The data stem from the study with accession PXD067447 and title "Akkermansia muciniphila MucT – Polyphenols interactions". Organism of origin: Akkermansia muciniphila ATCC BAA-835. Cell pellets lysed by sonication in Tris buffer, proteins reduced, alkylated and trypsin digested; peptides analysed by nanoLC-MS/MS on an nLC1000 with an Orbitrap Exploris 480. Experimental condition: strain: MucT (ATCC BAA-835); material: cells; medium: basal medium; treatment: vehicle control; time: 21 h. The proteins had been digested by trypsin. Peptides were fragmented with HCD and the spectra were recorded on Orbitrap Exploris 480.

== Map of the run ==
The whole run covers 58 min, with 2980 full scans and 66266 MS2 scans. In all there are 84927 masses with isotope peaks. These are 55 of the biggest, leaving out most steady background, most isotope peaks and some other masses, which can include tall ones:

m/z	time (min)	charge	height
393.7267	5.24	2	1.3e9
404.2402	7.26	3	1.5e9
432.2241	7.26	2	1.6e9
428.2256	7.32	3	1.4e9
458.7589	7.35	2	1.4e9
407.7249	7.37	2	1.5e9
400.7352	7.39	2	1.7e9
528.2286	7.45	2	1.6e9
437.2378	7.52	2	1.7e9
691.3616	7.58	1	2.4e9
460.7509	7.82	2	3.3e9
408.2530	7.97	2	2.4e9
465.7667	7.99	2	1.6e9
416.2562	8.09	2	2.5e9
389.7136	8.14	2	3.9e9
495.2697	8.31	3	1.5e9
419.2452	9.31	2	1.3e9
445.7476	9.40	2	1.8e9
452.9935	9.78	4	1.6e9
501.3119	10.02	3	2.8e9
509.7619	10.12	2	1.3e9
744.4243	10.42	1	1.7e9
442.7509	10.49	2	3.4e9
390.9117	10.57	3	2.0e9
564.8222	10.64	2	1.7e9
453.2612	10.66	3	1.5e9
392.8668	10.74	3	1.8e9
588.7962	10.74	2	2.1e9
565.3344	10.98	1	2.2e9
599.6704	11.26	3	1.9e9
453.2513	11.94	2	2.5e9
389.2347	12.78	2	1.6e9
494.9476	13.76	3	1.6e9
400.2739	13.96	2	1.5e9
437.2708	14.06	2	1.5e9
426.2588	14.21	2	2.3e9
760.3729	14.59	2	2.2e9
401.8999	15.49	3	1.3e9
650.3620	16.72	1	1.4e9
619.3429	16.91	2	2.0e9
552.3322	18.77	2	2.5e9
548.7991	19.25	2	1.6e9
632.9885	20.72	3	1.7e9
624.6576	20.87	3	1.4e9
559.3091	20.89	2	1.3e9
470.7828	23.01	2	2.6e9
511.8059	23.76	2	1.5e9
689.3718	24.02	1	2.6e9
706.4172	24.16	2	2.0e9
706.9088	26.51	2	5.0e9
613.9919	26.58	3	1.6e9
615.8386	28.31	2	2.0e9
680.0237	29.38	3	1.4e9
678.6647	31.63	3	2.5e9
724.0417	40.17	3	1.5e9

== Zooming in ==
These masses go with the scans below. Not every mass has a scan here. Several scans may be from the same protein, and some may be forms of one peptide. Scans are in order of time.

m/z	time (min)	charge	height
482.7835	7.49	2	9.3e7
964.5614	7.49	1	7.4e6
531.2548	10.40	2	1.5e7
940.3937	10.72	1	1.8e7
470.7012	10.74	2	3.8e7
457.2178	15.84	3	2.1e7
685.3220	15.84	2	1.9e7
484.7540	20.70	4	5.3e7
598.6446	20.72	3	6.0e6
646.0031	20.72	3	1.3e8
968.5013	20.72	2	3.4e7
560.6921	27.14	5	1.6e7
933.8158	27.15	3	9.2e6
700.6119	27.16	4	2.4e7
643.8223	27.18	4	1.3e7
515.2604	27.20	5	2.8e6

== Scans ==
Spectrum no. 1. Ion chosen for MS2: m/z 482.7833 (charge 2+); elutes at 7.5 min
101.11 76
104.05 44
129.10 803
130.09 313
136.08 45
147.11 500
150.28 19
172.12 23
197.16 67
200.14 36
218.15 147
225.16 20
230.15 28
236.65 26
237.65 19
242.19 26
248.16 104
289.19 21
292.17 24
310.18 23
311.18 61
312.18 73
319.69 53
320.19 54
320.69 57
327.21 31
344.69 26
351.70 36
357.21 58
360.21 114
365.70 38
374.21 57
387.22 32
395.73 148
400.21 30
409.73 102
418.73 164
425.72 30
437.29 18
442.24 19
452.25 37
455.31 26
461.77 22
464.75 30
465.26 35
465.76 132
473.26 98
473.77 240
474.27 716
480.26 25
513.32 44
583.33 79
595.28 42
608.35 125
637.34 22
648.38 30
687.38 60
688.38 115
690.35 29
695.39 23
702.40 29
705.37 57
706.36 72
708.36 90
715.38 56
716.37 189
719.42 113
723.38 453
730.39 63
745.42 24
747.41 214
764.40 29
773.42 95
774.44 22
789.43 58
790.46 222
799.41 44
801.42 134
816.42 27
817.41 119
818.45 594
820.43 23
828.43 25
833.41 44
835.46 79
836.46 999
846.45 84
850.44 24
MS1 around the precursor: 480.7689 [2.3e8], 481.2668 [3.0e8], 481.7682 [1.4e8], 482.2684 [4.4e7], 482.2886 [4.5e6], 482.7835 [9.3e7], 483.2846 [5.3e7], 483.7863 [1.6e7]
ID: KLDRYAAK
Confidence: 99%
From: Glycosyl hydrolase (Amuc_1120, B2UR61)
Fragment matches: {"147.11": "y1", "218.15": "y2", "289.19": "y3", "452.25": "y4", "608.35": "y5", "723.38": "y6", "836.46": "y7", "418.73": "y7 2+", "242.19": "b2", "357.21": "b3", "513.32": "b4", "747.41": "b6", "374.21": "b6 2+", "818.45": "b7", "409.73": "b7 2+", "129.10": "y1-H2O", "130.09": "y1-NH3", "200.14": "y2-H2O", "705.37": "y6-H2O", "706.36": "y6-NH3", "225.16": "b2-NH3", "730.39": "b6-NH3", "365.70": "b6-NH3 2+", "801.42": "b7-NH3", "101.11": "a1", "719.42": "a6", "790.46": "a7", "473.77": "parent-H2O 2+", "474.27": "parent-NH3 2+", "136.08": "immonium Y"}

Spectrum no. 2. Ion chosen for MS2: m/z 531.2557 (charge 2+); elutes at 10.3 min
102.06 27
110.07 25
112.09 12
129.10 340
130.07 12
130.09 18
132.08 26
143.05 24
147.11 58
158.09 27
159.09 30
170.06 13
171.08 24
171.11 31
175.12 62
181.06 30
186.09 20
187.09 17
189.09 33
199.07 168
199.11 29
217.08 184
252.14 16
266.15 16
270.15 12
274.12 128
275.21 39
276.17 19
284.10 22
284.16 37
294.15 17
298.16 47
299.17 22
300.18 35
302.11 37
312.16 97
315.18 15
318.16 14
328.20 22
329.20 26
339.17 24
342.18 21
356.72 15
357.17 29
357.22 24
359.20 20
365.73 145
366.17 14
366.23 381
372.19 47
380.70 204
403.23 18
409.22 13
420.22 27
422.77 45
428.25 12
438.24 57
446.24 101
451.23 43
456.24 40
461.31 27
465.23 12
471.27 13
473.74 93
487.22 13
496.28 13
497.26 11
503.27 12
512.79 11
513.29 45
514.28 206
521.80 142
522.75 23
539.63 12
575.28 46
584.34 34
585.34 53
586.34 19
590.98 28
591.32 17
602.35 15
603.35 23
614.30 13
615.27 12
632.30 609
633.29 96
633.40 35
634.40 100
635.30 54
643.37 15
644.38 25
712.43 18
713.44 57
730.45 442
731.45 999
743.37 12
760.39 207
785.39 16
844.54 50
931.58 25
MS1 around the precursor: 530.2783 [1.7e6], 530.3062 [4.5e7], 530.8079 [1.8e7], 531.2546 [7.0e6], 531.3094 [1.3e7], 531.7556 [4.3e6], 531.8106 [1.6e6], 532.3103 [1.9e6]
ID: DWKGESPSR
Confidence: 99%
From: Glycosyl hydrolase (Amuc_1120, B2UR61)
Fragment matches: {"175.12": "y1", "359.20": "y3", "446.24": "y4", "575.28": "y5", "632.30": "y6", "760.39": "y7", "380.70": "y7 2+", "473.74": "y8 2+", "302.11": "b2", "158.09": "y1-NH3", "342.18": "y3-NH3", "615.27": "y6-NH3", "743.37": "y7-NH3", "372.19": "y7-NH3 2+", "465.23": "y8-NH3 2+", "284.10": "b2-H2O", "274.12": "a2", "102.06": "immonium E", "112.09": "immonium R-NH3", "159.09": "immonium W"}

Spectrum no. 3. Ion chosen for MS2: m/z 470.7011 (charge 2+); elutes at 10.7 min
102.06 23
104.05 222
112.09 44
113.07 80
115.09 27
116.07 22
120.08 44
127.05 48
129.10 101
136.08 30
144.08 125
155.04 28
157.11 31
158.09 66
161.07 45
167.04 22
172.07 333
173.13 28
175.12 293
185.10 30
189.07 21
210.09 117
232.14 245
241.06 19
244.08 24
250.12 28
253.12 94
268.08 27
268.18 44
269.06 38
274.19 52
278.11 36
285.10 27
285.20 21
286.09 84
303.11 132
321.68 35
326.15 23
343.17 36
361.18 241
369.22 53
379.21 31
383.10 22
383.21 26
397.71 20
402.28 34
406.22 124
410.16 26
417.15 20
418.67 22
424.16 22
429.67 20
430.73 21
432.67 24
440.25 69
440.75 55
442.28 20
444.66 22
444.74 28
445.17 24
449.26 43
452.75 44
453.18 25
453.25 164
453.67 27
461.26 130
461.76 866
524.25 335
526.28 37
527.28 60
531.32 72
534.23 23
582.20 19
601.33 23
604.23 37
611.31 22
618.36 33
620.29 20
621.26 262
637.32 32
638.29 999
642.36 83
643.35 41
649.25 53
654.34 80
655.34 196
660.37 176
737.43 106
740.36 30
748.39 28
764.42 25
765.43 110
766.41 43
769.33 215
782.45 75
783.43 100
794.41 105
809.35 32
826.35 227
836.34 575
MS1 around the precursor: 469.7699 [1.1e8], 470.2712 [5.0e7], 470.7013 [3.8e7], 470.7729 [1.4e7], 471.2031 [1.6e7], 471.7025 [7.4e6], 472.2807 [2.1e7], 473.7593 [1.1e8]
ID: NGMNYEGR
Confidence: 99%
From: Glycosyl hydrolase (Amuc_1120, B2UR61)
Fragment matches: {"175.12": "y1", "232.14": "y2", "361.18": "y3", "524.25": "y4", "638.29": "y5", "769.33": "y6", "826.35": "y7", "172.07": "b2", "303.11": "b3", "417.15": "b4", "157.11": "y1-H2O", "158.09": "y1-NH3", "343.17": "y3-H2O", "621.26": "y5-NH3", "155.04": "b2-NH3", "285.10": "b3-H2O", "286.09": "b3-NH3", "144.08": "a2", "161.07": "GM-CO internal", "189.07": "GM internal", "250.12": "NY-CO internal", "278.11": "NY internal", "102.06": "immonium E", "104.05": "immonium M", "112.09": "immonium R-NH3", "136.08": "immonium Y"}

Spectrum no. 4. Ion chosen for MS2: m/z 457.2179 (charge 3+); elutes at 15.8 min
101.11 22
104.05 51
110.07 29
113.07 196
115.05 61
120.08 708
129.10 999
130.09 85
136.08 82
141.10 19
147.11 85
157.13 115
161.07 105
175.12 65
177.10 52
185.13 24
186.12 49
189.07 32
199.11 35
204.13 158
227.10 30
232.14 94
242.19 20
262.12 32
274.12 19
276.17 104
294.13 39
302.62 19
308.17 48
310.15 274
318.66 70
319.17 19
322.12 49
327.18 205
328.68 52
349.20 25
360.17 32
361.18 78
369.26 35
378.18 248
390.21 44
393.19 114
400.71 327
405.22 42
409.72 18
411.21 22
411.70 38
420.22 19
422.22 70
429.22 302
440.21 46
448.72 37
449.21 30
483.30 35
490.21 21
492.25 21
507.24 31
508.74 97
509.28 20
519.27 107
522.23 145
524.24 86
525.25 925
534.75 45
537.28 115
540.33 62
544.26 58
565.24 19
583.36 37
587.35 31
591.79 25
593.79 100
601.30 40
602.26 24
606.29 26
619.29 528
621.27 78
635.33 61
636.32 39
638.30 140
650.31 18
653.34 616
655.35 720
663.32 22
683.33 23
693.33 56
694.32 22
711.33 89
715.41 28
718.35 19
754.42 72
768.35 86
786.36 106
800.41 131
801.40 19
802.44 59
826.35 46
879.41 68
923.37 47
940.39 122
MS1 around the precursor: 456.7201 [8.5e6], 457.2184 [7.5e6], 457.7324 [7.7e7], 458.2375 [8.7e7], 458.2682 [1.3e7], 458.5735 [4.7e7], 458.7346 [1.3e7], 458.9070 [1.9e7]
Against scan 3, the neutral mass is about 429.24 Da heavier. Recurring here: scan 3's y1, y2, y3, y4, y5 and y7. Moved by the same mass: scan 3's b2 to 601.30 (b6 here).
ID: GMLKNGMNYEGR
Confidence: 90%
From: Glycosyl hydrolase (Amuc_1120, B2UR61)
Fragment matches: {"175.12": "y1", "232.14": "y2", "361.18": "y3", "524.24": "y4", "638.30": "y5", "826.35": "y7", "940.39": "y8", "534.75": "y9 2+", "189.07": "b2", "601.30": "b6", "621.27": "y5-NH3", "923.37": "y8-NH3", "161.07": "a2", "101.11": "immonium K", "104.05": "immonium M", "136.08": "immonium Y"}

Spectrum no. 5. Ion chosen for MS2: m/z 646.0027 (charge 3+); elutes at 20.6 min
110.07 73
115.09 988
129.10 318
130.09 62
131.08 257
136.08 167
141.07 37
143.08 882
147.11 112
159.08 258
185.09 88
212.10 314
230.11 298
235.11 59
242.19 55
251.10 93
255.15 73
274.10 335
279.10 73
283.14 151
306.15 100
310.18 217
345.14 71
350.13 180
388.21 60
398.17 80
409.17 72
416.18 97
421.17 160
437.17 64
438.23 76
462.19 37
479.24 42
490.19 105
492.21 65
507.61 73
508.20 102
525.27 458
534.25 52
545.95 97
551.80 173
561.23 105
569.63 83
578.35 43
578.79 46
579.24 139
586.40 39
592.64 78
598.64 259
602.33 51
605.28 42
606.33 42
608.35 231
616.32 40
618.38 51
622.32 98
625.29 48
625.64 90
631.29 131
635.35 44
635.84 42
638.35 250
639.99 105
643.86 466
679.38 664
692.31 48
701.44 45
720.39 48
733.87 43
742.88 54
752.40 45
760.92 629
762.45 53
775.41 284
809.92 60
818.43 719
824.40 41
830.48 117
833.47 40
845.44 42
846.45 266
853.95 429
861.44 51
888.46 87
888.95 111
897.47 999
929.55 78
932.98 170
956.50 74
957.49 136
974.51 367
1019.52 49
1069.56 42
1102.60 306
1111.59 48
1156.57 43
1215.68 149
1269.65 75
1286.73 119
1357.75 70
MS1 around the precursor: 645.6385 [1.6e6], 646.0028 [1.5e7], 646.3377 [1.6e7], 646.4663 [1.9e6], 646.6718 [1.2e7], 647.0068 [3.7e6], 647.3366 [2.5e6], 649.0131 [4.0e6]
ID: AASADYAALKQAHISQYK
Confidence: 99%
From: Glycosyl hydrolase (Amuc_1120, B2UR61)
Fragment matches: {"147.11": "y1", "310.18": "y2", "438.23": "y3", "525.27": "y4", "638.35": "y5", "775.41": "y6", "388.21": "y6 2+", "846.45": "y7", "974.51": "y8", "1102.60": "y9", "551.80": "y9 2+", "1215.68": "y10", "608.35": "y10 2+", "1286.73": "y11", "643.86": "y11 2+", "679.38": "y12 2+", "760.92": "y13 2+", "818.43": "y14 2+", "853.95": "y15 2+", "569.63": "y15 3+", "897.47": "y16 2+", "598.64": "y16 3+", "932.98": "y17 2+", "622.32": "y17 3+", "143.08": "b2", "230.11": "b3", "416.18": "b5", "579.24": "b6", "129.10": "y1-H2O", "130.09": "y1-NH3", "956.50": "y8-H2O", "957.49": "y8-NH3", "479.24": "y8-NH3 2+", "635.35": "y11-NH3 2+", "752.40": "y13-NH3 2+", "809.92": "y14-NH3 2+", "845.44": "y15-NH3 2+", "888.46": "y16-H2O 2+", "888.95": "y16-NH3 2+", "212.10": "b3-H2O", "283.14": "b4-H2O", "398.17": "b5-H2O", "561.23": "b6-H2O", "115.09": "a2", "131.08": "AS-CO internal", "141.07": "AS-H2O internal", "159.08": "AS internal", "235.11": "YA internal", "242.19": "LK internal", "251.10": "DY-CO internal", "274.10": "SAD internal", "279.10": "DY internal", "306.15": "YAA internal", "345.14": "ASAD internal", "350.13": "ADY internal", "437.17": "SADY internal", "110.07": "immonium H", "136.08": "immonium Y"}

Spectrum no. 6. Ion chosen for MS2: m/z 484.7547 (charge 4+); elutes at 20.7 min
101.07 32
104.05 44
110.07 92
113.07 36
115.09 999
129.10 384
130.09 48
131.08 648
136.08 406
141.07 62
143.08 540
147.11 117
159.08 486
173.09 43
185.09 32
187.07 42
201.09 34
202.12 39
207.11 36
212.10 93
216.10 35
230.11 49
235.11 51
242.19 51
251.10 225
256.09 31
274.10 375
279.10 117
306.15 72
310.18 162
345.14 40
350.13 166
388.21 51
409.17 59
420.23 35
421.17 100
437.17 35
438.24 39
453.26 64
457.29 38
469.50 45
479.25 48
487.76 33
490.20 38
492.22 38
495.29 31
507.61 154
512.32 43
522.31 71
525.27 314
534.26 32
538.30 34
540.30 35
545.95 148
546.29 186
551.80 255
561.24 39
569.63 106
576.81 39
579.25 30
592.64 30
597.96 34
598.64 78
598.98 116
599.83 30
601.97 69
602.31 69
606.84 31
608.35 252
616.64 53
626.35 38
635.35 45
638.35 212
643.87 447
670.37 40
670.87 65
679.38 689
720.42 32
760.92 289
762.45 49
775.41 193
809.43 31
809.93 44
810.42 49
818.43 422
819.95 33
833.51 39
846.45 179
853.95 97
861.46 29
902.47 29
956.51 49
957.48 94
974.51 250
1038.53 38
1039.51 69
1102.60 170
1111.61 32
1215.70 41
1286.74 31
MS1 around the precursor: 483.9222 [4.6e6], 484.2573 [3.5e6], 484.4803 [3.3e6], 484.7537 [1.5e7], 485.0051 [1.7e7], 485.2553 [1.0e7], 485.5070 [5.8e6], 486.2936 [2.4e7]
Same neutral mass as scan 5, at another charge and at about the same time. Recurring here: that scan's y10 2+, y11 2+, y12 2+, y13 2+, y14 2+, y15 2+, y15 3+ and y16 3+.
ID: AASADYAALKQAHISQYK
Confidence: 99%
From: Glycosyl hydrolase (Amuc_1120, B2UR61)
Fragment matches: {"147.11": "y1", "310.18": "y2", "525.27": "y4", "638.35": "y5", "775.41": "y6", "388.21": "y6 2+", "846.45": "y7", "974.51": "y8", "1102.60": "y9", "551.80": "y9 2+", "608.35": "y10 2+", "643.87": "y11 2+", "679.38": "y12 2+", "453.26": "y12 3+", "760.92": "y13 2+", "507.61": "y13 3+", "818.43": "y14 2+", "545.95": "y14 3+", "853.95": "y15 2+", "569.63": "y15 3+", "598.64": "y16 3+", "143.08": "b2", "230.11": "b3", "579.25": "b6", "129.10": "y1-H2O", "130.09": "y1-NH3", "420.23": "y3-H2O", "957.48": "y8-NH3", "599.83": "y10-NH3 2+", "635.35": "y11-NH3 2+", "670.87": "y12-NH3 2+", "212.10": "b3-H2O", "115.09": "a2", "202.12": "a3", "131.08": "AS-CO internal", "141.07": "AS-H2O internal", "159.08": "AS internal", "187.07": "AD internal", "207.11": "YA-CO internal", "216.10": "SQ internal", "235.11": "YA internal", "242.19": "LK internal", "251.10": "DY-CO internal", "256.09": "SAD-H2O internal", "274.10": "SAD internal", "279.10": "DY internal", "306.15": "YAA internal", "350.13": "ADY internal", "101.07": "immonium Q", "110.07": "immonium H", "136.08": "immonium Y", "546.29": "y14 3+ isotope", "598.98": "y16 3+ isotope"}

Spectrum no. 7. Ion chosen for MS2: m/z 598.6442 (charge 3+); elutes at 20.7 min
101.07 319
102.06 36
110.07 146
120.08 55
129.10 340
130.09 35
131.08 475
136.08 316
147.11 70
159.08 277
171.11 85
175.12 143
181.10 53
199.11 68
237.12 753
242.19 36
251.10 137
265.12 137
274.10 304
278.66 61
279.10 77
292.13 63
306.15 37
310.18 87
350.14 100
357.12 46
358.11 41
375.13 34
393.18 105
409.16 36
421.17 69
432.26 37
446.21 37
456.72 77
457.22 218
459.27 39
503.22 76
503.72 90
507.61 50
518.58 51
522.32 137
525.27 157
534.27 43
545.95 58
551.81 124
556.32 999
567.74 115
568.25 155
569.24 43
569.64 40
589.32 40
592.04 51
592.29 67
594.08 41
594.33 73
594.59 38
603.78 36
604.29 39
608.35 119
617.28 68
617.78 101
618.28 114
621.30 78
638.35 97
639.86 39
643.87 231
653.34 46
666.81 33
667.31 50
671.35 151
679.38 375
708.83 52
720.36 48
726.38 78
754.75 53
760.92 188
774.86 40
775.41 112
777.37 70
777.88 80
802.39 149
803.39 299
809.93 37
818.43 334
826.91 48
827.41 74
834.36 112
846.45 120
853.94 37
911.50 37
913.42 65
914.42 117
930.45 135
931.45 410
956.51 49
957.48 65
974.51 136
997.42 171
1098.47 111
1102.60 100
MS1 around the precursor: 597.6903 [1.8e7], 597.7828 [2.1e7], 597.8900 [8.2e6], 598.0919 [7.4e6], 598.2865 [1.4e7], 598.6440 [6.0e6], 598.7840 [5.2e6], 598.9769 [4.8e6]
Compared with scan 5, the neutral mass is about 142.08 Da lighter. The two peak together, so the shorter may have broken off the longer in the ion source. The peaks in common include scan 5's y9 2+, y10 2+, y11 2+, y12 2+, y13 2+, y14 2+, y15 2+ and y15 3+. Shifted by that mass: scan 5's b5 to 274.10 (b3 here).
ID: SADYAALKQAHISQYK
Confidence: 99%
From: Glycosyl hydrolase (Amuc_1120, B2UR61)
Fragment matches: {"147.11": "y1", "310.18": "y2", "525.27": "y4", "638.35": "y5", "775.41": "y6", "846.45": "y7", "974.51": "y8", "1102.60": "y9", "551.81": "y9 2+", "608.35": "y10 2+", "643.87": "y11 2+", "679.38": "y12 2+", "760.92": "y13 2+", "507.61": "y13 3+", "818.43": "y14 2+", "545.95": "y14 3+", "853.94": "y15 2+", "569.64": "y15 3+", "159.08": "b2", "274.10": "b3", "129.10": "y1-H2O", "130.09": "y1-NH3", "957.48": "y8-NH3", "803.39": "b8-NH3", "931.45": "b9-NH3", "131.08": "a2", "306.15": "YAA internal", "350.14": "ADY internal", "101.07": "immonium Q", "110.07": "immonium H", "136.08": "immonium Y"}

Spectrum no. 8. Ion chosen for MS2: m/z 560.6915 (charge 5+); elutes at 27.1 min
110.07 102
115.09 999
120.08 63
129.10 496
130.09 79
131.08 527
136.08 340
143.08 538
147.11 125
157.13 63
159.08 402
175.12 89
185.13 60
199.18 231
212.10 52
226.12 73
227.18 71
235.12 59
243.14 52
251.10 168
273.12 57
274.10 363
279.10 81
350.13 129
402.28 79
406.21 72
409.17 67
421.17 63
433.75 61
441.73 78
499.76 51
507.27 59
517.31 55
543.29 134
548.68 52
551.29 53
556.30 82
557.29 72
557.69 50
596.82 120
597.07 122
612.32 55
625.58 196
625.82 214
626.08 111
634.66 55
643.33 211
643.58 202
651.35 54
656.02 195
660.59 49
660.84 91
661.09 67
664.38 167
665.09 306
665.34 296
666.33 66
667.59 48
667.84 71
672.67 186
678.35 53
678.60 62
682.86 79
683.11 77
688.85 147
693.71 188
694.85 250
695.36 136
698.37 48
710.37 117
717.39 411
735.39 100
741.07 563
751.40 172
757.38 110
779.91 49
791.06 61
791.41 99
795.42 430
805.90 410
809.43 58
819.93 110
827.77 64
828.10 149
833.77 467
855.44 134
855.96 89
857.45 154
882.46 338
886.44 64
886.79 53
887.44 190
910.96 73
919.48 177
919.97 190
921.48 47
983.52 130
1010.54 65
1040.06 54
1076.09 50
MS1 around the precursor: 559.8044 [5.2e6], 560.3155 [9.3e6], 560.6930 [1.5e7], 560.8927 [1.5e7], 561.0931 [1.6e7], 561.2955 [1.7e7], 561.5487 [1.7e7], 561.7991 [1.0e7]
Relative to scan 6, this peptide measures about 863.43 Da heavier. The peaks in common include that scan's b2 and y1. Moved by the same mass, divided by the ion's charge: that scan's y6 2+ to 819.93 (y13 2+ here), y9 2+ to 983.52 (y16 2+ here), y10 2+ to 1040.06 (y17 2+ here), y12 3+ to 741.07 (y19 3+ here), y14 3+ to 833.77 (y21 3+ here).
ID: AASADYAALKQAHISQYKSMFDRVK
Confidence: 99%
From: Glycosyl hydrolase (Amuc_1120, B2UR61)
Fragment matches: {"147.11": "y1", "402.28": "y3", "517.31": "y4", "664.38": "y5", "795.42": "y6", "882.46": "y7", "441.73": "y7 2+", "1010.54": "y8", "694.85": "y11 2+", "751.40": "y12 2+", "819.93": "y13 2+", "855.44": "y14 2+", "919.48": "y15 2+", "983.52": "y16 2+", "656.02": "y16 3+", "1040.06": "y17 2+", "693.71": "y17 3+", "717.39": "y18 3+", "741.07": "y19 3+", "833.77": "y21 3+", "857.45": "y22 3+", "143.08": "b2", "129.10": "y1-H2O", "130.09": "y1-NH3", "910.96": "y15-NH3 2+", "212.10": "b3-H2O", "115.09": "a2", "557.29": "parent-NH3 5+", "131.08": "AS-CO internal", "157.13": "AL-CO internal", "159.08": "AS internal", "185.13": "AL internal", "251.10": "DY-CO internal", "274.10": "SAD internal", "279.10": "DY internal", "350.13": "ADY internal", "421.17": "ADYA internal", "110.07": "immonium H", "120.08": "immonium F", "136.08": "immonium Y"}

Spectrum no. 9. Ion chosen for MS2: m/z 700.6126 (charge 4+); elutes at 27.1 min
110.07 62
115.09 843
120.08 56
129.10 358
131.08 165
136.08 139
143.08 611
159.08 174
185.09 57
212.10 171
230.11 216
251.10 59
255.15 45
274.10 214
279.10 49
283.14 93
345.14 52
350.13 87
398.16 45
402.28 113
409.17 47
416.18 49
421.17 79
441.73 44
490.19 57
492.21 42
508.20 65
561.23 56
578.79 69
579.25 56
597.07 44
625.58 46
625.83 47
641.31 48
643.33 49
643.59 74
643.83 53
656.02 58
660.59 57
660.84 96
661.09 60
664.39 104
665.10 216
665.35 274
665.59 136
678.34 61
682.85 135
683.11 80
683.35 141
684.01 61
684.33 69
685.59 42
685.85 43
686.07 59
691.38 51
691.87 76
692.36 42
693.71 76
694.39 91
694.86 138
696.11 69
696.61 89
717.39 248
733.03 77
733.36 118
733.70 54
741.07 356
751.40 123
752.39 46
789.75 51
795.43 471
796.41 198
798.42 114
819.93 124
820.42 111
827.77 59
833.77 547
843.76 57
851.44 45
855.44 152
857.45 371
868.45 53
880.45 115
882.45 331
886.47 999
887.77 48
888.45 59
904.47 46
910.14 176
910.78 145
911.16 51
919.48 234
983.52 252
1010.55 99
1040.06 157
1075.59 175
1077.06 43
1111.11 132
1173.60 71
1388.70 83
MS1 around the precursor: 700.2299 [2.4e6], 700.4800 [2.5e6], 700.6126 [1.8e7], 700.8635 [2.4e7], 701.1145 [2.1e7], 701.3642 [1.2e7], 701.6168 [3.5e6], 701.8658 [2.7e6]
Same neutral mass as scan 8, in a different charge state and at about the same time. The peaks in common include that scan's y16 2+, y16 3+, y17 2+, y17 3+, y18 3+, y19 3+, y21 3+ and y22 3+.
ID: AASADYAALKQAHISQYKSMFDRVK
Confidence: 99%
From: Glycosyl hydrolase (Amuc_1120, B2UR61)
Fragment matches: {"402.28": "y3", "664.39": "y5", "795.43": "y6", "882.45": "y7", "441.73": "y7 2+", "1010.55": "y8", "1173.60": "y9", "1388.70": "y11", "694.86": "y11 2+", "751.40": "y12 2+", "819.93": "y13 2+", "855.44": "y14 2+", "919.48": "y15 2+", "983.52": "y16 2+", "656.02": "y16 3+", "1040.06": "y17 2+", "693.71": "y17 3+", "1075.59": "y18 2+", "717.39": "y18 3+", "1111.11": "y19 2+", "741.07": "y19 3+", "833.77": "y21 3+", "857.45": "y22 3+", "643.33": "y22 4+", "886.47": "y23 3+", "665.10": "y23 4+", "910.14": "y24 3+", "682.85": "y24 4+", "143.08": "b2", "230.11": "b3", "416.18": "b5", "579.25": "b6", "129.10": "y1-H2O", "578.79": "y9-NH3 2+", "685.85": "y11-H2O 2+", "212.10": "b3-H2O", "283.14": "b4-H2O", "398.16": "b5-H2O", "561.23": "b6-H2O", "641.31": "b13-NH3 2+", "115.09": "a2", "696.11": "parent-H2O 4+", "131.08": "AS-CO internal", "159.08": "AS internal", "251.10": "DY-CO internal", "274.10": "SAD internal", "279.10": "DY internal", "345.14": "ASAD internal", "350.13": "ADY internal", "421.17": "ADYA internal", "110.07": "immonium H", "120.08": "immonium F", "136.08": "immonium Y", "643.59": "y22 4+ isotope", "643.83": "y22 4+ 2nd isotope", "665.35": "y23 4+ isotope", "665.59": "y23 4+ 2nd isotope", "683.11": "y24 4+ isotope"}

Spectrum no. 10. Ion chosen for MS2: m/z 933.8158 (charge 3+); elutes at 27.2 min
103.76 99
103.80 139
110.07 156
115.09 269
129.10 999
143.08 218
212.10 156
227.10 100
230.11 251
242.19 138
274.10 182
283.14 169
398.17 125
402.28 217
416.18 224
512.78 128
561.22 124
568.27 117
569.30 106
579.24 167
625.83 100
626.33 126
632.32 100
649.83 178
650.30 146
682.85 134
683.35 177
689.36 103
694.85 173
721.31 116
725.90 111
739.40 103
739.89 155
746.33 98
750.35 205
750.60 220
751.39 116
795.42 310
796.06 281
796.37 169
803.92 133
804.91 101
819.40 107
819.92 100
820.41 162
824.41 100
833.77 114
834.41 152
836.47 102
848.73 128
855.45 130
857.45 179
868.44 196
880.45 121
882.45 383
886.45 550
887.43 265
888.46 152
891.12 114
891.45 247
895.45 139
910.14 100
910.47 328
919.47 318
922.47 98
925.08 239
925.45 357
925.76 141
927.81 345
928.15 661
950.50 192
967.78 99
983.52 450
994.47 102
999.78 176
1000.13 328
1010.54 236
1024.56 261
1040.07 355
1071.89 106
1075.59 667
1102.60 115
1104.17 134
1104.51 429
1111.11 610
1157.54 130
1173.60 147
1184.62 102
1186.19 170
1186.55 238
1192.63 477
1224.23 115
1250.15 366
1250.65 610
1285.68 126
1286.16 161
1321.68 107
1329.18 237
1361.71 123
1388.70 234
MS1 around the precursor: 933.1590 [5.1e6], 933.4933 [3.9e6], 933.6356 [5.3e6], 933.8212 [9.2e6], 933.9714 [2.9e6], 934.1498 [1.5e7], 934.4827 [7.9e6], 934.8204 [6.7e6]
The same neutral mass as scan 9, in a different charge state and at about the same time. Shared peaks include that scan's y13 2+, y14 2+, y15 2+, y16 2+, y17 2+, y18 2+, y19 2+ and y24 3+.
ID: AASADYAALKQAHISQYKSMFDRVK
Confidence: 99%
From: Glycosyl hydrolase (Amuc_1120, B2UR61)
Fragment matches: {"402.28": "y3", "795.42": "y6", "882.45": "y7", "1010.54": "y8", "1173.60": "y9", "1388.70": "y11", "694.85": "y11 2+", "751.39": "y12 2+", "819.92": "y13 2+", "855.45": "y14 2+", "919.47": "y15 2+", "983.52": "y16 2+", "1040.07": "y17 2+", "1075.59": "y18 2+", "1111.11": "y19 2+", "1192.63": "y20 2+", "1250.15": "y21 2+", "1285.68": "y22 2+", "1329.18": "y23 2+", "910.14": "y24 3+", "143.08": "b2", "230.11": "b3", "416.18": "b5", "579.24": "b6", "721.31": "b8", "834.41": "b9", "649.83": "b13 2+", "895.45": "b17 2+", "129.10": "y1-H2O", "910.47": "y15-H2O 2+", "1102.60": "y19-NH3 2+", "212.10": "b3-H2O", "283.14": "b4-H2O", "398.17": "b5-H2O", "561.22": "b6-H2O", "804.91": "b16-H2O 2+", "886.45": "b17-H2O 2+", "950.50": "b18-H2O 2+", "115.09": "a2", "927.81": "parent-H2O 3+", "928.15": "parent-NH3 3+", "242.19": "LK internal", "274.10": "SAD internal", "110.07": "immonium H", "1250.65": "y21 2+ isotope"}

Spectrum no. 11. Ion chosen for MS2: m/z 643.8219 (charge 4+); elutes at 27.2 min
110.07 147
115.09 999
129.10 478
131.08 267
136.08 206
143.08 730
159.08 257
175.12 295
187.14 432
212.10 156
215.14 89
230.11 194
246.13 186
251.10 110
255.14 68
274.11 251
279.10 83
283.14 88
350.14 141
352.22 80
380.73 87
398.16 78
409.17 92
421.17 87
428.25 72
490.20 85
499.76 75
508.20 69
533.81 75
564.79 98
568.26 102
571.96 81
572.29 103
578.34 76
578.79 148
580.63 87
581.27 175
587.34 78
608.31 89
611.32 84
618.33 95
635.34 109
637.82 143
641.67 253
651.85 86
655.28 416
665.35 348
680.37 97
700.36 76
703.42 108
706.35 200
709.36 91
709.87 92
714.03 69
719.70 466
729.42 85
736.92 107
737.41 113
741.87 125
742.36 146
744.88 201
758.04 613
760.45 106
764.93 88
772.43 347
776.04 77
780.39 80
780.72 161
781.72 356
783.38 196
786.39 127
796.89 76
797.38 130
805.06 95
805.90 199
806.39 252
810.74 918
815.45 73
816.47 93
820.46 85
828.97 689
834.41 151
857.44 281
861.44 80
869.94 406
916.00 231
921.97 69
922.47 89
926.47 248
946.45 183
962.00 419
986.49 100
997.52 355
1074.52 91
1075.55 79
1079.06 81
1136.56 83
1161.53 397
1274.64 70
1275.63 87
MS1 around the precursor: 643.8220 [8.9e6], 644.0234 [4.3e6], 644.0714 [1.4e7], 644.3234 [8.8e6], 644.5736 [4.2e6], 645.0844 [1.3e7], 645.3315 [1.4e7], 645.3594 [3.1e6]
Against scan 8, the neutral mass is about 227.16 Da lighter. The peaks in common include scan 8's b2. Moved by the same mass, divided by the ion's charge: that scan's y3 to 175.12 (y1 here), y6 to 568.26 (y4 here), y7 to 655.28 (y5 here), y8 to 783.38 (y6 here), y11 2+ to 581.27 (y9 2+ here).
ID: AASADYAALKQAHISQYKSMFDR
Confidence: 99%
From: Glycosyl hydrolase (Amuc_1120, B2UR61)
Fragment matches: {"175.12": "y1", "568.26": "y4", "655.28": "y5", "783.38": "y6", "946.45": "y7", "1074.52": "y8", "1161.53": "y9", "581.27": "y9 2+", "1274.64": "y10", "637.82": "y10 2+", "706.35": "y11 2+", "741.87": "y12 2+", "805.90": "y13 2+", "869.94": "y14 2+", "926.47": "y15 2+", "962.00": "y16 2+", "641.67": "y16 3+", "997.52": "y17 2+", "665.35": "y17 3+", "1079.06": "y18 2+", "719.70": "y18 3+", "1136.56": "y19 2+", "758.04": "y19 3+", "781.72": "y20 3+", "810.74": "y21 3+", "608.31": "y21 4+", "143.08": "b2", "230.11": "b3", "834.41": "b9", "796.89": "y13-H2O 2+", "797.38": "y13-NH3 2+", "212.10": "b3-H2O", "283.14": "b4-H2O", "398.16": "b5-H2O", "572.29": "b12-H2O 2+", "115.09": "a2", "131.08": "AS-CO internal", "159.08": "AS internal", "251.10": "DY-CO internal", "274.11": "SAD internal", "279.10": "DY internal", "350.14": "ADY internal", "421.17": "ADYA internal", "110.07": "immonium H", "136.08": "immonium Y", "742.36": "y12 2+ isotope"}

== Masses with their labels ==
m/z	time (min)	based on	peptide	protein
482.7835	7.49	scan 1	KLDRYAAK	Glycosyl hydrolase (B2UR61)
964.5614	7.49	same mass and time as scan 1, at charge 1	KLDRYAAK	Glycosyl hydrolase (B2UR61)
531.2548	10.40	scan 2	DWKGESPSR	Glycosyl hydrolase (B2UR61)
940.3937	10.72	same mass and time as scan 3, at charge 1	NGMNYEGR	Glycosyl hydrolase (B2UR61)
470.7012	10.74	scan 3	NGMNYEGR	Glycosyl hydrolase (B2UR61)
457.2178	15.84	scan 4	GMLKNGMNYEGR	Glycosyl hydrolase (B2UR61)
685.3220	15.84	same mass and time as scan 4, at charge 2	GMLKNGMNYEGR	Glycosyl hydrolase (B2UR61)
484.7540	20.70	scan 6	AASADYAALKQAHISQYK	Glycosyl hydrolase (B2UR61)
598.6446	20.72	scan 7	SADYAALKQAHISQYK	Glycosyl hydrolase (B2UR61)
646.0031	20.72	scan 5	AASADYAALKQAHISQYK	Glycosyl hydrolase (B2UR61)
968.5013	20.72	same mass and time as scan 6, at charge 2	AASADYAALKQAHISQYK	Glycosyl hydrolase (B2UR61)
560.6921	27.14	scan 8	AASADYAALKQAHISQYKSMFDRVK	Glycosyl hydrolase (B2UR61)
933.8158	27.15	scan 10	AASADYAALKQAHISQYKSMFDRVK	Glycosyl hydrolase (B2UR61)
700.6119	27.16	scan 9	AASADYAALKQAHISQYKSMFDRVK	Glycosyl hydrolase (B2UR61)
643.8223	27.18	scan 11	AASADYAALKQAHISQYKSMFDR	Glycosyl hydrolase (B2UR61)
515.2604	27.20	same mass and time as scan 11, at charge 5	AASADYAALKQAHISQYKSMFDR	Glycosyl hydrolase (B2UR61)

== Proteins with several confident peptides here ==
- Scans 1, 2, 3, 4, 5, 6, 7, 8, 9, 10 and 11: 8 peptides of Glycosyl hydrolase (Amuc_1120, B2UR61). These scans cover residues 216-227 and 269-310 of its 796 residues.